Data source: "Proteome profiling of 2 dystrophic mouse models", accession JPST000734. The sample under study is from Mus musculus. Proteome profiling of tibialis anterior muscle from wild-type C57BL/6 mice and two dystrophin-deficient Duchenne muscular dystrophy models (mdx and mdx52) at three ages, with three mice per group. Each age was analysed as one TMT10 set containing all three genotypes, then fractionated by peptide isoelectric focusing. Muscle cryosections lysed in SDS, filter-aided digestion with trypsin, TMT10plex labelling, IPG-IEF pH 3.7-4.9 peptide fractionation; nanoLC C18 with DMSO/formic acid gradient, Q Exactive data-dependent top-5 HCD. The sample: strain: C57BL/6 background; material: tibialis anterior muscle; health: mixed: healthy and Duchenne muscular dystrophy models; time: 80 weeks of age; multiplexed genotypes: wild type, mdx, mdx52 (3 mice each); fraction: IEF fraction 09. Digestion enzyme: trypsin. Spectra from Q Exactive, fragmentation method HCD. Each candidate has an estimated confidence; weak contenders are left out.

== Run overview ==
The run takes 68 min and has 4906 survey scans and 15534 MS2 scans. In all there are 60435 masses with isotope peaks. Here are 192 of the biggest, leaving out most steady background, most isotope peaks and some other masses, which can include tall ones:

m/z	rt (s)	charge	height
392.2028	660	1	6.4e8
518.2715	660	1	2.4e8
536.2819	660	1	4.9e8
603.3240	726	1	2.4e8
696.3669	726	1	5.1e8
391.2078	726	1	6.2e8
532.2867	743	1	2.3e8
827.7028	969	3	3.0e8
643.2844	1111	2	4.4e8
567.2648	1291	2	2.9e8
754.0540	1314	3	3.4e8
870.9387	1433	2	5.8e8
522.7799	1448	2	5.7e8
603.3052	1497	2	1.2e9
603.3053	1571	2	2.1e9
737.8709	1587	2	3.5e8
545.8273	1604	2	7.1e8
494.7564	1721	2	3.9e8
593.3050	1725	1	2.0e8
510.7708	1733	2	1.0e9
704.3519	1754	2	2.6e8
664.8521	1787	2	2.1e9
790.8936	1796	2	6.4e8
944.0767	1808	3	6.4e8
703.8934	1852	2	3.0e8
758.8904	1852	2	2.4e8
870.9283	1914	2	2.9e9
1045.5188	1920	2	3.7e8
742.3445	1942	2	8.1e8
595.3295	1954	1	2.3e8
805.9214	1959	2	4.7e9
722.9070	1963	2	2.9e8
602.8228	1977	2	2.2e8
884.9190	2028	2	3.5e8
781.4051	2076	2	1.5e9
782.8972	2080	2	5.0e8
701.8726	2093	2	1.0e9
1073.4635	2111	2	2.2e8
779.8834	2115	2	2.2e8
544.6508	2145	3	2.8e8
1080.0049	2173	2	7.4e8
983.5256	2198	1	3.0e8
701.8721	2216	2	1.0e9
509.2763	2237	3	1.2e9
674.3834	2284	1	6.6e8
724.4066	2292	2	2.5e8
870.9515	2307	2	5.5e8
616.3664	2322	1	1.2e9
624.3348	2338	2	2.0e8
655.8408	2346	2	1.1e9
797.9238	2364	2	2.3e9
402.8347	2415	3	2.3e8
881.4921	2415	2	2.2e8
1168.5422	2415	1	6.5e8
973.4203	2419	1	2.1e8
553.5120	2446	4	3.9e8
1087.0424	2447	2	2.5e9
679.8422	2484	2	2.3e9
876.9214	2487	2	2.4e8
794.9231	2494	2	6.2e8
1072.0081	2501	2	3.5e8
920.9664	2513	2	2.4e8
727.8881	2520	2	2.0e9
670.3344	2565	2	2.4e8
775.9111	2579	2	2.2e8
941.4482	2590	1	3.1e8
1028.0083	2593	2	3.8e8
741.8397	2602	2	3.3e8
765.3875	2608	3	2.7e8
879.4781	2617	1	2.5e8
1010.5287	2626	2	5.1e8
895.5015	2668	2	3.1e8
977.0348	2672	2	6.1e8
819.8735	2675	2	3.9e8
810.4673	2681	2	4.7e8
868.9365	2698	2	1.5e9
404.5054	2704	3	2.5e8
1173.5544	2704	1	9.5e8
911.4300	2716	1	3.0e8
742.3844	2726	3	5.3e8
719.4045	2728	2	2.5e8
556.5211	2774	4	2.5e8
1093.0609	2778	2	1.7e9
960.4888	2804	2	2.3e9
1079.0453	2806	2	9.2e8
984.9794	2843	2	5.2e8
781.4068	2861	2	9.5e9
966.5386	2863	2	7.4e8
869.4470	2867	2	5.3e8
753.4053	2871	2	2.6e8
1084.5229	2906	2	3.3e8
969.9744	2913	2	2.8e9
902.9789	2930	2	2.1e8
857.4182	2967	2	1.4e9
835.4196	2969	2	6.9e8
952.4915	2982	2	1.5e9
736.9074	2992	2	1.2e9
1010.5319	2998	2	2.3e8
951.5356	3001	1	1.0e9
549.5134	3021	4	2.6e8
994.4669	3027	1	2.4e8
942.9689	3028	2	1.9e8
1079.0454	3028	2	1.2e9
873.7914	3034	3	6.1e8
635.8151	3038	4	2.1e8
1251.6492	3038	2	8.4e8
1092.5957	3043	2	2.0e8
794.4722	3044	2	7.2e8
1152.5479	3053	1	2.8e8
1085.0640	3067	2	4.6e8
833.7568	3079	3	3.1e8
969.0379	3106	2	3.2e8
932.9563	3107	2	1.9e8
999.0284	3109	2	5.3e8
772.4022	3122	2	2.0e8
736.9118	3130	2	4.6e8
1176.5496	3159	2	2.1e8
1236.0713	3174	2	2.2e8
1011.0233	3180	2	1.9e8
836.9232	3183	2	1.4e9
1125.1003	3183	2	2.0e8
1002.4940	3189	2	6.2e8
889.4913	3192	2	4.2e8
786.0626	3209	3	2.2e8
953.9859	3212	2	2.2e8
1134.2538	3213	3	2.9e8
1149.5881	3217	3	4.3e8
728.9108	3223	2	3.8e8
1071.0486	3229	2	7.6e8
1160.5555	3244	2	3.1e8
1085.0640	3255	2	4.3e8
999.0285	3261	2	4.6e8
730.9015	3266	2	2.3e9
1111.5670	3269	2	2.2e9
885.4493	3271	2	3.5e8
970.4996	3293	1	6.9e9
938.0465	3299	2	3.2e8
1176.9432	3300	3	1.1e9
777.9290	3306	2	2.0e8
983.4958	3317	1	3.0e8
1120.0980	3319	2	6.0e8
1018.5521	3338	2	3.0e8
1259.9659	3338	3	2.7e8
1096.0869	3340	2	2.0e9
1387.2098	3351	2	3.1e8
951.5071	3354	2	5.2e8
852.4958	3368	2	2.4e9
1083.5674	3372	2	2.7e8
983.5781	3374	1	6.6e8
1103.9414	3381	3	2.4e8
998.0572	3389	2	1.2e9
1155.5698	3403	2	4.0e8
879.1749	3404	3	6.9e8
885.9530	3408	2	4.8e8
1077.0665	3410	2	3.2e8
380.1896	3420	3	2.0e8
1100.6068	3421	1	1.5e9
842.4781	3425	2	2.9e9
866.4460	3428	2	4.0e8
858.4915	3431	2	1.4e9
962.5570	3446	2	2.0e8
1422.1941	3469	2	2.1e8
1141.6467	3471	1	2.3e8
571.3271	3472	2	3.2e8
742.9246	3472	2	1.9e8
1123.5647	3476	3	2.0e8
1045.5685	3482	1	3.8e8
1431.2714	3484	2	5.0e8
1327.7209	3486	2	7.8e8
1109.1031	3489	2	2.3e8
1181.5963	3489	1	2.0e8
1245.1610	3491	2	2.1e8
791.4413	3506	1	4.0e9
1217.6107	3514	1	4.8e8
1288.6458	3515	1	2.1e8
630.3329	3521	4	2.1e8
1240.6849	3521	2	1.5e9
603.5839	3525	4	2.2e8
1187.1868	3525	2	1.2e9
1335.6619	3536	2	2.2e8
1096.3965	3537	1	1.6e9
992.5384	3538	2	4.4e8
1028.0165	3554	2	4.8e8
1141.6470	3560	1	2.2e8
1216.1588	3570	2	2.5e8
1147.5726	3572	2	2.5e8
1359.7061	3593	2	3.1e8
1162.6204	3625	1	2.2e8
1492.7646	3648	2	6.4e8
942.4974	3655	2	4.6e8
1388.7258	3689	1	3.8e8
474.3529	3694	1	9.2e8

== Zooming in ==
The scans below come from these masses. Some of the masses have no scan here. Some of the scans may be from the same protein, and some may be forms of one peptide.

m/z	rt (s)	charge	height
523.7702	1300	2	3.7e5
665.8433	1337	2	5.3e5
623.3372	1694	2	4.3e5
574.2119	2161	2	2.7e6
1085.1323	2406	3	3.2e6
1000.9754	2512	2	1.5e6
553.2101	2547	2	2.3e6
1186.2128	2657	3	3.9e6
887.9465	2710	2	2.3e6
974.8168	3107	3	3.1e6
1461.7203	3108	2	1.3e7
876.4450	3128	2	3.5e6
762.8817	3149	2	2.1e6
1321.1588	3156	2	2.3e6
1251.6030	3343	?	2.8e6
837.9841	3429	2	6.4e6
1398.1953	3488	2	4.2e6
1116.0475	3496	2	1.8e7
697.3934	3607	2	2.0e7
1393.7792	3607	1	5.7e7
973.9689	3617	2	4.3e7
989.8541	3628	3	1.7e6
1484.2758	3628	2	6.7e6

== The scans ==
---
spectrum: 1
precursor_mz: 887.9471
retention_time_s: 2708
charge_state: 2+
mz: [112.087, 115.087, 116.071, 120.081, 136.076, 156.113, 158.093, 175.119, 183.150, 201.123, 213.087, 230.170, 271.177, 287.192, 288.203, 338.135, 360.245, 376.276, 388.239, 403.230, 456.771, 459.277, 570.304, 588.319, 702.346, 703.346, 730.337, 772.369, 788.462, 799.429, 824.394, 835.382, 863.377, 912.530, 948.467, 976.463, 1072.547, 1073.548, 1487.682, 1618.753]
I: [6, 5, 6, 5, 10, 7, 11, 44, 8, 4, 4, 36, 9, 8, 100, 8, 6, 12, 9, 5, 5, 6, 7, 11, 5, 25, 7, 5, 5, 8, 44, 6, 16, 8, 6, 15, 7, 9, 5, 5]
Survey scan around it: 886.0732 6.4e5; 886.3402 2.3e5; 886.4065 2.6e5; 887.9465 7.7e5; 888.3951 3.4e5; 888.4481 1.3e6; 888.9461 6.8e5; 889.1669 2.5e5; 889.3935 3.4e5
Likeliest peptide: (+229.16)-GTAEDC(+57.02)LPIGEDLR
Certainty: confident, 99%
Fragment annotation: imm. R-NH3 at 112.09 | y1-NH3 at 158.09 | y1 at 175.12 | cleaved tag at 230.17 | y2-NH3 at 271.18 | b1 at 287.19 | y2 at 288.20 | a2 at 360.25 | b2 at 388.24 | y3 at 403.23 | b3 at 459.28 | b4-H2O at 570.30 | b4 at 588.32 | b5 at 703.35 | y7 at 799.43 | a6 at 835.38 | b6 at 863.38 | a7 at 948.47 | b7 at 976.46 | y9 at 1072.55 | b12 at 1487.68

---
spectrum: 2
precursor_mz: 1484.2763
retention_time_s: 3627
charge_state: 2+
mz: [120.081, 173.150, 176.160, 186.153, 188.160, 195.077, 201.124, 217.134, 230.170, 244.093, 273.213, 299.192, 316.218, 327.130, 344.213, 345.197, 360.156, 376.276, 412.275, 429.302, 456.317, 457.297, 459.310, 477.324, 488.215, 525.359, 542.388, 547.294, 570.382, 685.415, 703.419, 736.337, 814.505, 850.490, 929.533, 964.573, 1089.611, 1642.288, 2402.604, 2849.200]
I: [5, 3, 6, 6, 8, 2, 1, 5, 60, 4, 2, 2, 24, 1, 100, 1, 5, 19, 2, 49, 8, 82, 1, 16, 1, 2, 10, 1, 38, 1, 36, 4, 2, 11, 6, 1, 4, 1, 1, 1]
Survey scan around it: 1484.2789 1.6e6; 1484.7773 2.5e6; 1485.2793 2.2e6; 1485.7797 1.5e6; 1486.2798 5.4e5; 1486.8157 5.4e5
Likeliest peptide: (+229.16)-NIIPFDQM(+15.99)TIDDLNEIFPETK(+229.16)
Certainty: fairly confident, 90%
Fragment annotation: imm. F at 120.08 | cleaved tag at 230.17 | int(DQ) at 244.09 | a1 at 316.22 | b1 at 344.21 | int(PFD) at 360.16 | y1 at 376.28 | a2 at 429.30 | b2 at 457.30 | y2-H2O at 459.31 | y2 at 477.32 | int(PFDQ) at 488.22 | a3 at 542.39 | b3 at 570.38 | y4-H2O at 685.42 | y4 at 703.42 | b5 at 814.51 | y5 at 850.49 | b6 at 929.53

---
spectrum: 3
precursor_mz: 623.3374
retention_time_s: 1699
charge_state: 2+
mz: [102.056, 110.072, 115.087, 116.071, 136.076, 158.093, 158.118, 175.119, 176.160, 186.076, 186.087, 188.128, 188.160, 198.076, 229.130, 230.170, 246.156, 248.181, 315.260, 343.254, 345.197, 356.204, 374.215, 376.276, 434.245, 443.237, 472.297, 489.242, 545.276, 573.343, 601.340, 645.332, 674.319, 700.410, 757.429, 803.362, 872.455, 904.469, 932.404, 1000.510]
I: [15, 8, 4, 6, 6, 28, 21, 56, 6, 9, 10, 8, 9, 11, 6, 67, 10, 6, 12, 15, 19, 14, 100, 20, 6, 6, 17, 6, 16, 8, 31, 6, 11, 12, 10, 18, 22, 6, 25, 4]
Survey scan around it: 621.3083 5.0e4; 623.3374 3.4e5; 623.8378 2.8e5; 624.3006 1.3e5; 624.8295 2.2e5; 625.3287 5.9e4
Likeliest peptide: (+229.16)-LEEVGN(+0.98)QAR
Certainty: confident, 99%
Fragment annotation: imm. E at 102.06 | y1-NH3 at 158.09 | y1 at 175.12 | y2-NH3 at 229.13 | cleaved tag at 230.17 | y2 at 246.16 | a1 at 315.26 | b1 at 343.25 | y3-H2O at 356.20 | y3 at 374.22 | b2 at 472.30 | y4 at 489.24 | a3 at 573.34 | b3 at 601.34 | y6 at 645.33 | b4 at 700.41 | b5 at 757.43 | b6 at 872.46 | b7 at 1000.51

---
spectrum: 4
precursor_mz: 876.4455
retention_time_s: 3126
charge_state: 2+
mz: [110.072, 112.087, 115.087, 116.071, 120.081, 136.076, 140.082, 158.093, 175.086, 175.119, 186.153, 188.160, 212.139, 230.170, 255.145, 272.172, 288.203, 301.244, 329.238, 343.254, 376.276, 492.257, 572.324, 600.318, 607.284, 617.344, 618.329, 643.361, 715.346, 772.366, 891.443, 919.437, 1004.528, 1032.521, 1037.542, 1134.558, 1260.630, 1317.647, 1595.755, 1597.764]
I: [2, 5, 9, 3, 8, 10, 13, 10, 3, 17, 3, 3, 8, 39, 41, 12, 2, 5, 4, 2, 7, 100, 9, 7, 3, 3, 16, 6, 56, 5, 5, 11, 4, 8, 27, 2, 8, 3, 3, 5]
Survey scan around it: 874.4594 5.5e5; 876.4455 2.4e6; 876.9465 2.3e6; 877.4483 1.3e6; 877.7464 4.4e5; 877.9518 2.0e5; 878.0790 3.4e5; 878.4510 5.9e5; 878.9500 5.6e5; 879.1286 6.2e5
Likeliest peptide: (+229.16)-VDSSN(-17.03)GFLIDGYPR
Certainty: fairly confident, 90%
Fragment annotation: imm. R-NH3 at 112.09 | imm. F at 120.08 | imm. Y at 136.08 | y1-NH3 at 158.09 | y1 at 175.12 | cleaved tag at 230.17 | y2-NH3 at 255.15 | y2 at 272.17 | a1 at 301.24 | b1 at 329.24 | y4 at 492.26 | b4-H2O at 600.32 | y5 at 607.28 | b4 at 618.33 | b5 at 715.35 | b6 at 772.37 | a7 at 891.44 | b7 at 919.44 | a8 at 1004.53 | b8 at 1032.52 | y9 at 1037.54 | y10 at 1134.56 | b10 at 1260.63 | b11 at 1317.65

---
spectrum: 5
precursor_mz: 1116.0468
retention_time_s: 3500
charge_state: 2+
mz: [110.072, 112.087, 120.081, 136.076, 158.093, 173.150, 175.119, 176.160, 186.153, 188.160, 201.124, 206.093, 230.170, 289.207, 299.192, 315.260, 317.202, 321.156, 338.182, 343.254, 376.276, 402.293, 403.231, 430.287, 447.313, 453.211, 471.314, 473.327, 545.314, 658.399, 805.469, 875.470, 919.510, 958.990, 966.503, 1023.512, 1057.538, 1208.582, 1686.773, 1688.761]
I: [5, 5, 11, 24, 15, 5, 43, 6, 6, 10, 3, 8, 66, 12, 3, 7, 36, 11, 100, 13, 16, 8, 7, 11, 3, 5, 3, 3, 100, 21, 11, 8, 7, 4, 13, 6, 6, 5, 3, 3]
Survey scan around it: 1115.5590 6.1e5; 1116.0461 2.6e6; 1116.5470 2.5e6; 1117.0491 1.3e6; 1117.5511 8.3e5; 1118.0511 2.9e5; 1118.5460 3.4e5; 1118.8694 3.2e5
Likeliest peptide: (+229.16)-SLDLFNC(+57.02)EITNLEDYR
Certainty: confident, 99%
Fragment annotation: imm. R-NH3 at 112.09 | imm. F at 120.08 | imm. Y at 136.08 | y1-NH3 at 158.09 | y1 at 175.12 | cleaved tag at 230.17 | a1 at 289.21 | b1 at 317.20 | y2-NH3 at 321.16 | y2 at 338.18 | a2 at 402.29 | b2 at 430.29 | y3 at 453.21 | b3 at 545.31 | b4 at 658.40 | b5 at 805.47 | b6 at 919.51 | y8 at 1023.51 | b8 at 1208.58 | y13 at 1686.77

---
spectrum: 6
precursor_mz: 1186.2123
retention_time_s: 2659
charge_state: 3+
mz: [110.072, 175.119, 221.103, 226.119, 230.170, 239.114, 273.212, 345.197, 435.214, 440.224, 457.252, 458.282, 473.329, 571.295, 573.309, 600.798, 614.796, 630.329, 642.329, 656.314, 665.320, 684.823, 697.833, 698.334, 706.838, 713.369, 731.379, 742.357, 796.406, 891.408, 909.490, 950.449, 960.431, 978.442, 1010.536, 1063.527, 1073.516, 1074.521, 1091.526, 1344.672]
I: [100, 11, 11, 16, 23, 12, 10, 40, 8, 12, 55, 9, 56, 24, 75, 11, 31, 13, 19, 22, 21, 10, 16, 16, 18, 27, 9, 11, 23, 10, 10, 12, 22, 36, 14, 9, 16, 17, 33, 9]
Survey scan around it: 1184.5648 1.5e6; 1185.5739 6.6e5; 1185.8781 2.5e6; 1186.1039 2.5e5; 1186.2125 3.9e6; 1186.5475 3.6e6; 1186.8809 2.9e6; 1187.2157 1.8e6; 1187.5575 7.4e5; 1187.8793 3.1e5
Likeliest peptide: (+229.16)-DLDGTC(+57.02)SLHTTASTLDDDGNYTIM(+15.99)AANPQGR via the M+1 peak
Certainty: confident, 98%
Fragment annotation: imm. H at 110.07 | y1 at 175.12 | int(HT-H2O) at 221.10 | int(PQ) at 226.12 | cleaved tag at 230.17 | int(HT) at 239.11 | b1 at 345.20 | y4-NH3 at 440.22 | y4 at 457.25 | b2 at 458.28 | y5 at 571.30 | b3 at 573.31 | b9²⁺ at 614.80 | b4 at 630.33 | y6 at 642.33 | b10-H2O²⁺ at 656.31 | b10²⁺ at 665.32 | b11-H2O²⁺ at 706.84 | y7 at 713.37 | b5 at 731.38 | b12-H2O²⁺ at 742.36 | y8-CH4SO at 796.41 | b6 at 891.41 | y9-CH4SO at 909.49 | b16-H2O²⁺ at 950.45 | b7-H2O at 960.43 | b7 at 978.44 | y10-CH4SO at 1010.54 | a8 at 1063.53 | b8-H2O at 1073.52 | b8-H2O 13C at 1074.52 | b8 at 1091.53 | y13-CH4SO at 1344.67

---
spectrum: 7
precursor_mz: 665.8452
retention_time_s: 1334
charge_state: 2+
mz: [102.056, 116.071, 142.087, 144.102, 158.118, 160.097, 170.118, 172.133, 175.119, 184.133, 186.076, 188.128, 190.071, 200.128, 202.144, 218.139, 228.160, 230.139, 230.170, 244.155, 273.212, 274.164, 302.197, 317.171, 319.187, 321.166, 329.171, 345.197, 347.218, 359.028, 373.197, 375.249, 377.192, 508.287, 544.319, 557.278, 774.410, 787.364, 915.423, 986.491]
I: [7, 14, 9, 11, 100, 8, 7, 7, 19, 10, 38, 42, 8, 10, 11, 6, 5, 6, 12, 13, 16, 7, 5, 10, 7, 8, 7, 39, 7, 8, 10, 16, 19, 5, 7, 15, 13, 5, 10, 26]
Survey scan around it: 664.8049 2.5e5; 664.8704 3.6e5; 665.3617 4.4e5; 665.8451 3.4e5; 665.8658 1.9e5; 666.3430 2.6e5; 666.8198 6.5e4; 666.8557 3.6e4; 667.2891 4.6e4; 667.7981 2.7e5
Likeliest peptide: (+229.16)-DPDTEQLQR
Certainty: confident, 99%
Fragment annotation: imm. E at 102.06 | y1 at 175.12 | cleaved tag at 230.17 | b1 at 345.20 | y4 at 544.32 | b3 at 557.28 | y6 at 774.41 | b5 at 787.36 | b6 at 915.42 | y8 at 986.49

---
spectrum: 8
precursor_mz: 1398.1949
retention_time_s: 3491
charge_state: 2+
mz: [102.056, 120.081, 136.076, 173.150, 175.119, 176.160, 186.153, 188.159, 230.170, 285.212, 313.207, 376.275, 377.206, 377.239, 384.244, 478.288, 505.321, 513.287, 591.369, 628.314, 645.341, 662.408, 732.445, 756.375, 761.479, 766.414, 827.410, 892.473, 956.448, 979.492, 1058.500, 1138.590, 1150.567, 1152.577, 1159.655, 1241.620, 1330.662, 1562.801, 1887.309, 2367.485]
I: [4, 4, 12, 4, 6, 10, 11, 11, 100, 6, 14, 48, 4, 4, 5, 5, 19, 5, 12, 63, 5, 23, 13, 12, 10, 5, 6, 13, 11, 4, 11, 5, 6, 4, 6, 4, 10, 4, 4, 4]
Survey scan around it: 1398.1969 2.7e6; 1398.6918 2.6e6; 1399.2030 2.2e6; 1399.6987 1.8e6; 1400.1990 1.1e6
Likeliest peptide: (+229.16)-M(+15.99)AEDQAETIANLIEEC(+57.02)GGLEK(+229.16)
Certainty: fairly confident, 90%
Fragment annotation: imm. E at 102.06 | cleaved tag at 230.17 | y1 at 376.28 | b1 at 377.21 | b2-CH4SO at 384.24 | y2 at 505.32 | b3-CH4SO at 513.29 | b4-CH4SO at 628.31 | y5 at 732.45 | b5-CH4SO at 756.38 | b6-CH4SO at 827.41 | y6 at 892.47 | b7-CH4SO at 956.45 | y16-H2O²⁺ at 979.49 | y8 at 1150.57 | b10-CH4SO at 1241.62

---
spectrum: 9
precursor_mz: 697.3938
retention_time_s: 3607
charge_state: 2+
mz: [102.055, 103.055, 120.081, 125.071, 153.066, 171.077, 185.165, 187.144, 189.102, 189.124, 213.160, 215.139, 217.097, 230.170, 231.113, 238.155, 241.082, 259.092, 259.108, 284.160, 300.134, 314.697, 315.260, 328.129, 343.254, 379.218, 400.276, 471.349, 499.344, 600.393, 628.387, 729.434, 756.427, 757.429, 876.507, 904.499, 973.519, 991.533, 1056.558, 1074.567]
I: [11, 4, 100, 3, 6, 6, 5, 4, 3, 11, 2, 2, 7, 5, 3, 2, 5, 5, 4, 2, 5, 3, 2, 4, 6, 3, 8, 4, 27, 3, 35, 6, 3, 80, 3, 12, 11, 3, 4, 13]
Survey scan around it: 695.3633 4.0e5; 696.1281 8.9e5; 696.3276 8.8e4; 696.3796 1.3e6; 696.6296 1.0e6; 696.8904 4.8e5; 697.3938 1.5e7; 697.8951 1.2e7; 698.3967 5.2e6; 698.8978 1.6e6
Likeliest peptide: (+229.16)-IGVEEFSTLVA
Certainty: confident, 99%
Fragment annotation: imm. E at 102.06 | imm. F at 120.08 | int(LV-CO) at 185.17 | int(TL-CO) at 187.14 | y2 at 189.12 | int(LV) at 213.16 | int(TL) at 215.14 | cleaved tag at 230.17 | int(EE-H2O) at 241.08 | int(EE) at 259.09 | a1 at 315.26 | b1 at 343.25 | b2 at 400.28 | a3 at 471.35 | b3 at 499.34 | a4 at 600.39 | b4 at 628.39 | a5 at 729.43 | b5 at 757.43 | a6 at 876.51 | b6 at 904.50 | b7-H2O at 973.52 | b7 at 991.53 | b8-H2O at 1074.57

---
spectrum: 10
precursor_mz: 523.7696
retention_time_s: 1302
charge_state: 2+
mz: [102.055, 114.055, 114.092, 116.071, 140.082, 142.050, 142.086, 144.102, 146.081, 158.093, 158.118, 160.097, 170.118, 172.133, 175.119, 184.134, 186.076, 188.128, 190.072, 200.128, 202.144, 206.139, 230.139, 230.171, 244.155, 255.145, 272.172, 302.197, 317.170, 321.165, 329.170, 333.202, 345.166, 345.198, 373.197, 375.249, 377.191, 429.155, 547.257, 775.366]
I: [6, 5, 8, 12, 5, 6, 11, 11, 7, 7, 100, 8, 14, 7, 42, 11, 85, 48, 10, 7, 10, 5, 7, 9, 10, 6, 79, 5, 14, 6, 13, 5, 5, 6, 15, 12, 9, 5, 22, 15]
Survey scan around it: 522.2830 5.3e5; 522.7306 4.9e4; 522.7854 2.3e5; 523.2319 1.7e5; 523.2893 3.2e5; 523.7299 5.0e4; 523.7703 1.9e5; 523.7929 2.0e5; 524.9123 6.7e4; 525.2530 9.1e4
Likeliest peptide: (+229.16)-DSDLDPR
Certainty: fairly confident, 95%
Fragment annotation: y1-NH3 at 158.09 | y1 at 175.12 | cleaved tag at 230.17 | y2-NH3 at 255.15 | y2 at 272.17 | b1 at 345.20 | b3 at 547.26 | b5 at 775.37

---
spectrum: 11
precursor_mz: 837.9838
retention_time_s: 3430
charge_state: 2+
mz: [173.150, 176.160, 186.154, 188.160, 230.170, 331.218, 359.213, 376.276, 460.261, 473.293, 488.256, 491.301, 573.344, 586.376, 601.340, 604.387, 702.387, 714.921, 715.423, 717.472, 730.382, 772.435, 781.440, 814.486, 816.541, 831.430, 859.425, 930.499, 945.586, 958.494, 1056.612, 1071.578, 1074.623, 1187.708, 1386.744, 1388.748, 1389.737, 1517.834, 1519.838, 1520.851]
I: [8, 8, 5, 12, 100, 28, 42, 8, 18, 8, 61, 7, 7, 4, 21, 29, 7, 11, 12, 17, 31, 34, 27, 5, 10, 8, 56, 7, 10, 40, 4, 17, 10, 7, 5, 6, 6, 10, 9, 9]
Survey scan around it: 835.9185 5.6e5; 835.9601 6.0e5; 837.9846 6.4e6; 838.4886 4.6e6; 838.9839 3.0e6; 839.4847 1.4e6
Likeliest peptide: (+229.16)-EELEEVIK(+229.16)DI
Certainty: confident, 99%
Fragment annotation: cleaved tag at 230.17 | a1 at 331.22 | b1 at 359.21 | a2 at 460.26 | y6²⁺ at 473.29 | b2 at 488.26 | a3 at 573.34 | y3-H2O at 586.38 | b3 at 601.34 | y3 at 604.39 | a4 at 702.39 | b8²⁺ at 714.92 | b8²⁺ 13C at 715.42 | y4 at 717.47 | b4 at 730.38 | b9²⁺ at 772.44 | y5 at 816.54 | a5 at 831.43 | b5 at 859.43 | a6 at 930.50 | y6 at 945.59 | b6 at 958.49 | y7-H2O at 1056.61 | b7 at 1071.58 | y7 at 1074.62 | y8 at 1187.71

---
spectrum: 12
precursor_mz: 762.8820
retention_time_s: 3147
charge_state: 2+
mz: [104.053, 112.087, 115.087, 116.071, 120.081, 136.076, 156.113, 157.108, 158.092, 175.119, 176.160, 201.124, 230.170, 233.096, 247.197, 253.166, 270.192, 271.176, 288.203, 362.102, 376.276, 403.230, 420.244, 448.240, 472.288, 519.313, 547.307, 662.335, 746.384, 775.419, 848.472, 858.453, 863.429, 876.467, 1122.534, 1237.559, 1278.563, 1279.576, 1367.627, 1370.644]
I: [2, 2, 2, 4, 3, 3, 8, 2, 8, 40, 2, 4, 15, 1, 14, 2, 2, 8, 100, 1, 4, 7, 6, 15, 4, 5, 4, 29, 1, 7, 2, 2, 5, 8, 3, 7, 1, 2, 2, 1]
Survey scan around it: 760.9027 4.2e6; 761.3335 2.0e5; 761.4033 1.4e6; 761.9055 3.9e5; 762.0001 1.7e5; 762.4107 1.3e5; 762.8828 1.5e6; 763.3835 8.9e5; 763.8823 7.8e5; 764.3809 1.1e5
Likeliest peptide: (+229.16)-W(+31.99)VDLTMDDIR
Certainty: fairly confident, 90%
Fragment annotation: imm. M at 104.05 | imm. R-NH3 at 112.09 | y1-H2O at 157.11 | y1-NH3 at 158.09 | y1 at 175.12 | cleaved tag at 230.17 | int(TM) at 233.10 | y2-H2O at 270.19 | y2-NH3 at 271.18 | y2 at 288.20 | int(MDD) at 362.10 | y3 at 403.23 | a1 at 420.24 | b1 at 448.24 | a2 at 519.31 | b2 at 547.31 | b3 at 662.34 | b4 at 775.42 | a5 at 848.47 | b5-H2O at 858.45 | y7 at 863.43 | b5 at 876.47 | b7 at 1122.53 | b8 at 1237.56

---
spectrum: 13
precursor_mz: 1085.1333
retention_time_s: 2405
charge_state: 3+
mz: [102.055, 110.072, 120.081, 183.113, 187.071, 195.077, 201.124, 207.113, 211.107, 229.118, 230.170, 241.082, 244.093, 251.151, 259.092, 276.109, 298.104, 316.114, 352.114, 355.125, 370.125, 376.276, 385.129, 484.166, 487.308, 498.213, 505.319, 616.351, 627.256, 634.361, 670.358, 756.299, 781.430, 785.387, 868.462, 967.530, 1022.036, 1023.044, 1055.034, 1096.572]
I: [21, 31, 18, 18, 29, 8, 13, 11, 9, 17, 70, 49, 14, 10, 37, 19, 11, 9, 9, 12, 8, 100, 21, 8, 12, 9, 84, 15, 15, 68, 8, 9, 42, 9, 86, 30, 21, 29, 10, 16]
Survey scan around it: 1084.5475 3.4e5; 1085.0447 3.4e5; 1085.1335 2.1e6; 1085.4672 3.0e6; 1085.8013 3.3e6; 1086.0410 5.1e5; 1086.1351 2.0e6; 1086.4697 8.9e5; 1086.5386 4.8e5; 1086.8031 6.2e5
Likeliest peptide: SC(+57.02)HLEEGGENGEEGGEEEEVEVSFEEK(+229.16)
Certainty: fairly confident, 90%
Fragment annotation: imm. E at 102.06 | imm. H at 110.07 | imm. F at 120.08 | int(EG) at 187.07 | int(EV-CO) at 201.12 | int(EV-H2O) at 211.11 | int(EV) at 229.12 | cleaved tag at 230.17 | int(EE-H2O) at 241.08 | int(EN) at 244.09 | int(HL) at 251.15 | int(EE) at 259.09 | int(EEG-H2O) at 298.10 | int(EEG) at 316.11 | y1 at 376.28 | b3 at 385.13 | y2-H2O at 487.31 | b4 at 498.21 | y2 at 505.32 | y3-H2O at 616.35 | b5 at 627.26 | y3 at 634.36 | b6 at 756.30 | y4 at 781.43 | y5 at 868.46 | y6 at 967.53 | y7 at 1096.57

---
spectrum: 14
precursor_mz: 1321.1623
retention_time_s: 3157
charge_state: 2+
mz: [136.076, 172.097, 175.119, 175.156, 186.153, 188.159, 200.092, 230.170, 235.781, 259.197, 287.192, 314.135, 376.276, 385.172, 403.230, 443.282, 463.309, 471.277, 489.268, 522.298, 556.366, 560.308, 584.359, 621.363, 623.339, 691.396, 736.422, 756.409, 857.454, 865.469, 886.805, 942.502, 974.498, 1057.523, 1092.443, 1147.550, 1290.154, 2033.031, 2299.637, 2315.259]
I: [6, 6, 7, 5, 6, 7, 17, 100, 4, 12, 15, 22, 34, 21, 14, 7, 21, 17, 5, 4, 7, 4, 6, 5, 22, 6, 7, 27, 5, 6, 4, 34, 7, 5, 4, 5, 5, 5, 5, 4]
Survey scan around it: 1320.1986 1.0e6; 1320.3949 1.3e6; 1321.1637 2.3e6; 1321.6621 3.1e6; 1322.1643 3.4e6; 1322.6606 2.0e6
Likeliest peptide: (+229.16)-GPSLGDTSSDELM(+15.99)QLELC(+57.02)SK(+229.16)
Certainty: confident, 99%
Fragment annotation: cleaved tag at 230.17 | a1 at 259.20 | b1 at 287.19 | y1 at 376.28 | a3 at 443.28 | y2 at 463.31 | b3 at 471.28 | a4 at 556.37 | b4 at 584.36 | y3 at 623.34 | y4 at 736.42 | b6 at 756.41 | b7 at 857.45 | y5 at 865.47

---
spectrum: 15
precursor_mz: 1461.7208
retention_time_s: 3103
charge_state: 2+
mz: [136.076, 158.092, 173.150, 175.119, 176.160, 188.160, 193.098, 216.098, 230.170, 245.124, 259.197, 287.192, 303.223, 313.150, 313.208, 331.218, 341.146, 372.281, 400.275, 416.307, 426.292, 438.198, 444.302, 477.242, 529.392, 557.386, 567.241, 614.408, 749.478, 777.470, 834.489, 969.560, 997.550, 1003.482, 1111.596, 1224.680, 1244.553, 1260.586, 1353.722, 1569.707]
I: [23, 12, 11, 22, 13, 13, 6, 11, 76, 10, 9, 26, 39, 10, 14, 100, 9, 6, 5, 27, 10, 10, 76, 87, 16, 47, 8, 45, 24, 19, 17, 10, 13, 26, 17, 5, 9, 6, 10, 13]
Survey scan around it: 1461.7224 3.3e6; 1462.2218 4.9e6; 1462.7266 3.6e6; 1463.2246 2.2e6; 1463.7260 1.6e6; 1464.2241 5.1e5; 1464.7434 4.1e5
Likeliest peptide: (+229.16)-TLLGYGYNIEPPDQEPSQVDSQSR
Certainty: confident, 99%
Fragment annotation: imm. Y at 136.08 | y1-NH3 at 158.09 | y1 at 175.12 | int(SQ) at 216.10 | cleaved tag at 230.17 | y2-NH3 at 245.12 | a1 at 303.22 | int(PSQ) at 313.15 | b1 at 331.22 | int(PDQ) at 341.15 | a2 at 416.31 | b2-H2O at 426.29 | int(PPDQ) at 438.20 | b2 at 444.30 | y4 at 477.24 | a3 at 529.39 | b3 at 557.39 | int(PPDQE) at 567.24 | b4 at 614.41 | a5 at 749.48 | b5 at 777.47 | b6 at 834.49 | a7 at 969.56 | b7 at 997.55 | y9 at 1003.48 | b8 at 1111.60 | b9 at 1224.68 | y11 at 1260.59 | b10 at 1353.72 | y14 at 1569.71

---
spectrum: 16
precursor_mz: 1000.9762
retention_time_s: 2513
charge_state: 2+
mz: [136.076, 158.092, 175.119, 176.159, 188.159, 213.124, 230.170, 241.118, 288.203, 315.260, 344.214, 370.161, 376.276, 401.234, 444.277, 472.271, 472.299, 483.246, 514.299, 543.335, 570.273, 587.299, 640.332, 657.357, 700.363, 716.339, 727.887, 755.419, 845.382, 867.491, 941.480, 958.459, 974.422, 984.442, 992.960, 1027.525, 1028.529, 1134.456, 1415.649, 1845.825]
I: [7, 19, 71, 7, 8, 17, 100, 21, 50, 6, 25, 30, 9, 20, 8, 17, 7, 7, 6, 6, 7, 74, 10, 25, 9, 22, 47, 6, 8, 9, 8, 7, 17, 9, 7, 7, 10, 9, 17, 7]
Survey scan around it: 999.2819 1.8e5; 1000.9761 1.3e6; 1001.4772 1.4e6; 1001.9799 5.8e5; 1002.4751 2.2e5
Likeliest peptide: (+229.16)-NGADEEEC(+57.02)PLPE(+14.02)EIR
Certainty: tentative, 45%
Alternative assignments: (+229.16)-NGADEEEC(+57.02)PLPEE(+14.02)IR, tentative, 45%
Fragment annotation (first sequence): y1-NH3 at 158.09 | y1 at 175.12 | int(PE(+14.02)-CO) at 213.12 | cleaved tag at 230.17 | int(PE(+14.02)) at 241.12 | y2 at 288.20 | b1 at 344.21 | int(PE(+14.02)E) at 370.16 | b2 at 401.23 | a3 at 444.28 | b3 at 472.27 | int(LPE(+14.02)E) at 483.25 | b4-NH3 at 570.27 | b4 at 587.30 | y5-NH3 at 640.33 | y5 at 657.36 | b5 at 716.34 | b6 at 845.38 | y7 at 867.49 | b7 at 974.42 | y8 at 1027.53 | b8 at 1134.46

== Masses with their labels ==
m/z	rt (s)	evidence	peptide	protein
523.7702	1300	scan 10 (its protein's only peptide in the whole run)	(+229.16)-DSDLDPR	Capn3 (rests on one peptide)
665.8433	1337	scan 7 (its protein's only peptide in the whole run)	(+229.16)-DPDTEQLQR	Cdh15 (rests on one peptide)
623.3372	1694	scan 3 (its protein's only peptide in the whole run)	(+229.16)-LEEVGN(+0.98)QAR	Apoe (rests on one peptide)
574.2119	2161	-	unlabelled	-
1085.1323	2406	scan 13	SC(+57.02)HLEEGGENGEEGGEEEEVEVSFEEK(+229.16)	Ryr1
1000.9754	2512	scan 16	(+229.16)-NGADEEEC(+57.02)PLPE(+14.02)EIR (site uncertain)	Ryr1
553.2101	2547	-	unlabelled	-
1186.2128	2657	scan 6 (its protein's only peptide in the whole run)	(+229.16)-DLDGTC(+57.02)SLHTTASTLDDDGNYTIM(+15.99)AANPQGR via the M+1 peak	Palld (rests on one peptide)
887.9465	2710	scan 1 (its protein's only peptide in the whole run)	(+229.16)-GTAEDC(+57.02)LPIGEDLR	Cep68 (rests on one peptide)
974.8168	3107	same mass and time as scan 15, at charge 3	(+229.16)-TLLGYGYNIEPPDQEPSQVDSQSR	Ryr1
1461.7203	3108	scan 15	(+229.16)-TLLGYGYNIEPPDQEPSQVDSQSR	Ryr1
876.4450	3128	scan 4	(+229.16)-VDSSN(-17.03)GFLIDGYPR	Ak1
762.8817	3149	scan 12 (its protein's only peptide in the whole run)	(+229.16)-W(+31.99)VDLTMDDIR	Pitpna (rests on one peptide)
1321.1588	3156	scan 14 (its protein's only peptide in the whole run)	(+229.16)-GPSLGDTSSDELM(+15.99)QLELC(+57.02)SK(+229.16)	Ppp1r3a (rests on one peptide)
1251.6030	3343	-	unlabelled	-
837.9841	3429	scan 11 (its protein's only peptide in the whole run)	(+229.16)-EELEEVIK(+229.16)DI	Psma5 (rests on one peptide)
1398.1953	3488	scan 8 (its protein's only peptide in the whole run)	(+229.16)-M(+15.99)AEDQAETIANLIEEC(+57.02)GGLEK(+229.16)	Kpna4 (rests on one peptide)
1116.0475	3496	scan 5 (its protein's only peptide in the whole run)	(+229.16)-SLDLFNC(+57.02)EITNLEDYR	Anp32e (rests on one peptide)
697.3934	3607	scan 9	(+229.16)-IGVEEFSTLVA	Pvalb
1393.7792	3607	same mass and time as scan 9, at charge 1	(+229.16)-IGVEEFSTLVA	Pvalb
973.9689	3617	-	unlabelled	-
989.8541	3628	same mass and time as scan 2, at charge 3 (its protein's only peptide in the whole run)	(+229.16)-NIIPFDQM(+15.99)TIDDLNEIFPETK(+229.16)	Atp5pd (rests on one peptide)
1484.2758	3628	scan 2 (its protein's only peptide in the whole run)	(+229.16)-NIIPFDQM(+15.99)TIDDLNEIFPETK(+229.16)	Atp5pd (rests on one peptide)

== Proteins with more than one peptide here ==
- Scans 13, 15 and 16: 3 peptides of Ryanodine receptor 1 (Ryr1, E9PZQ0). These scans cover residues 1046-1069, 2015-2029 and 3733-3759 of its 5035 residues.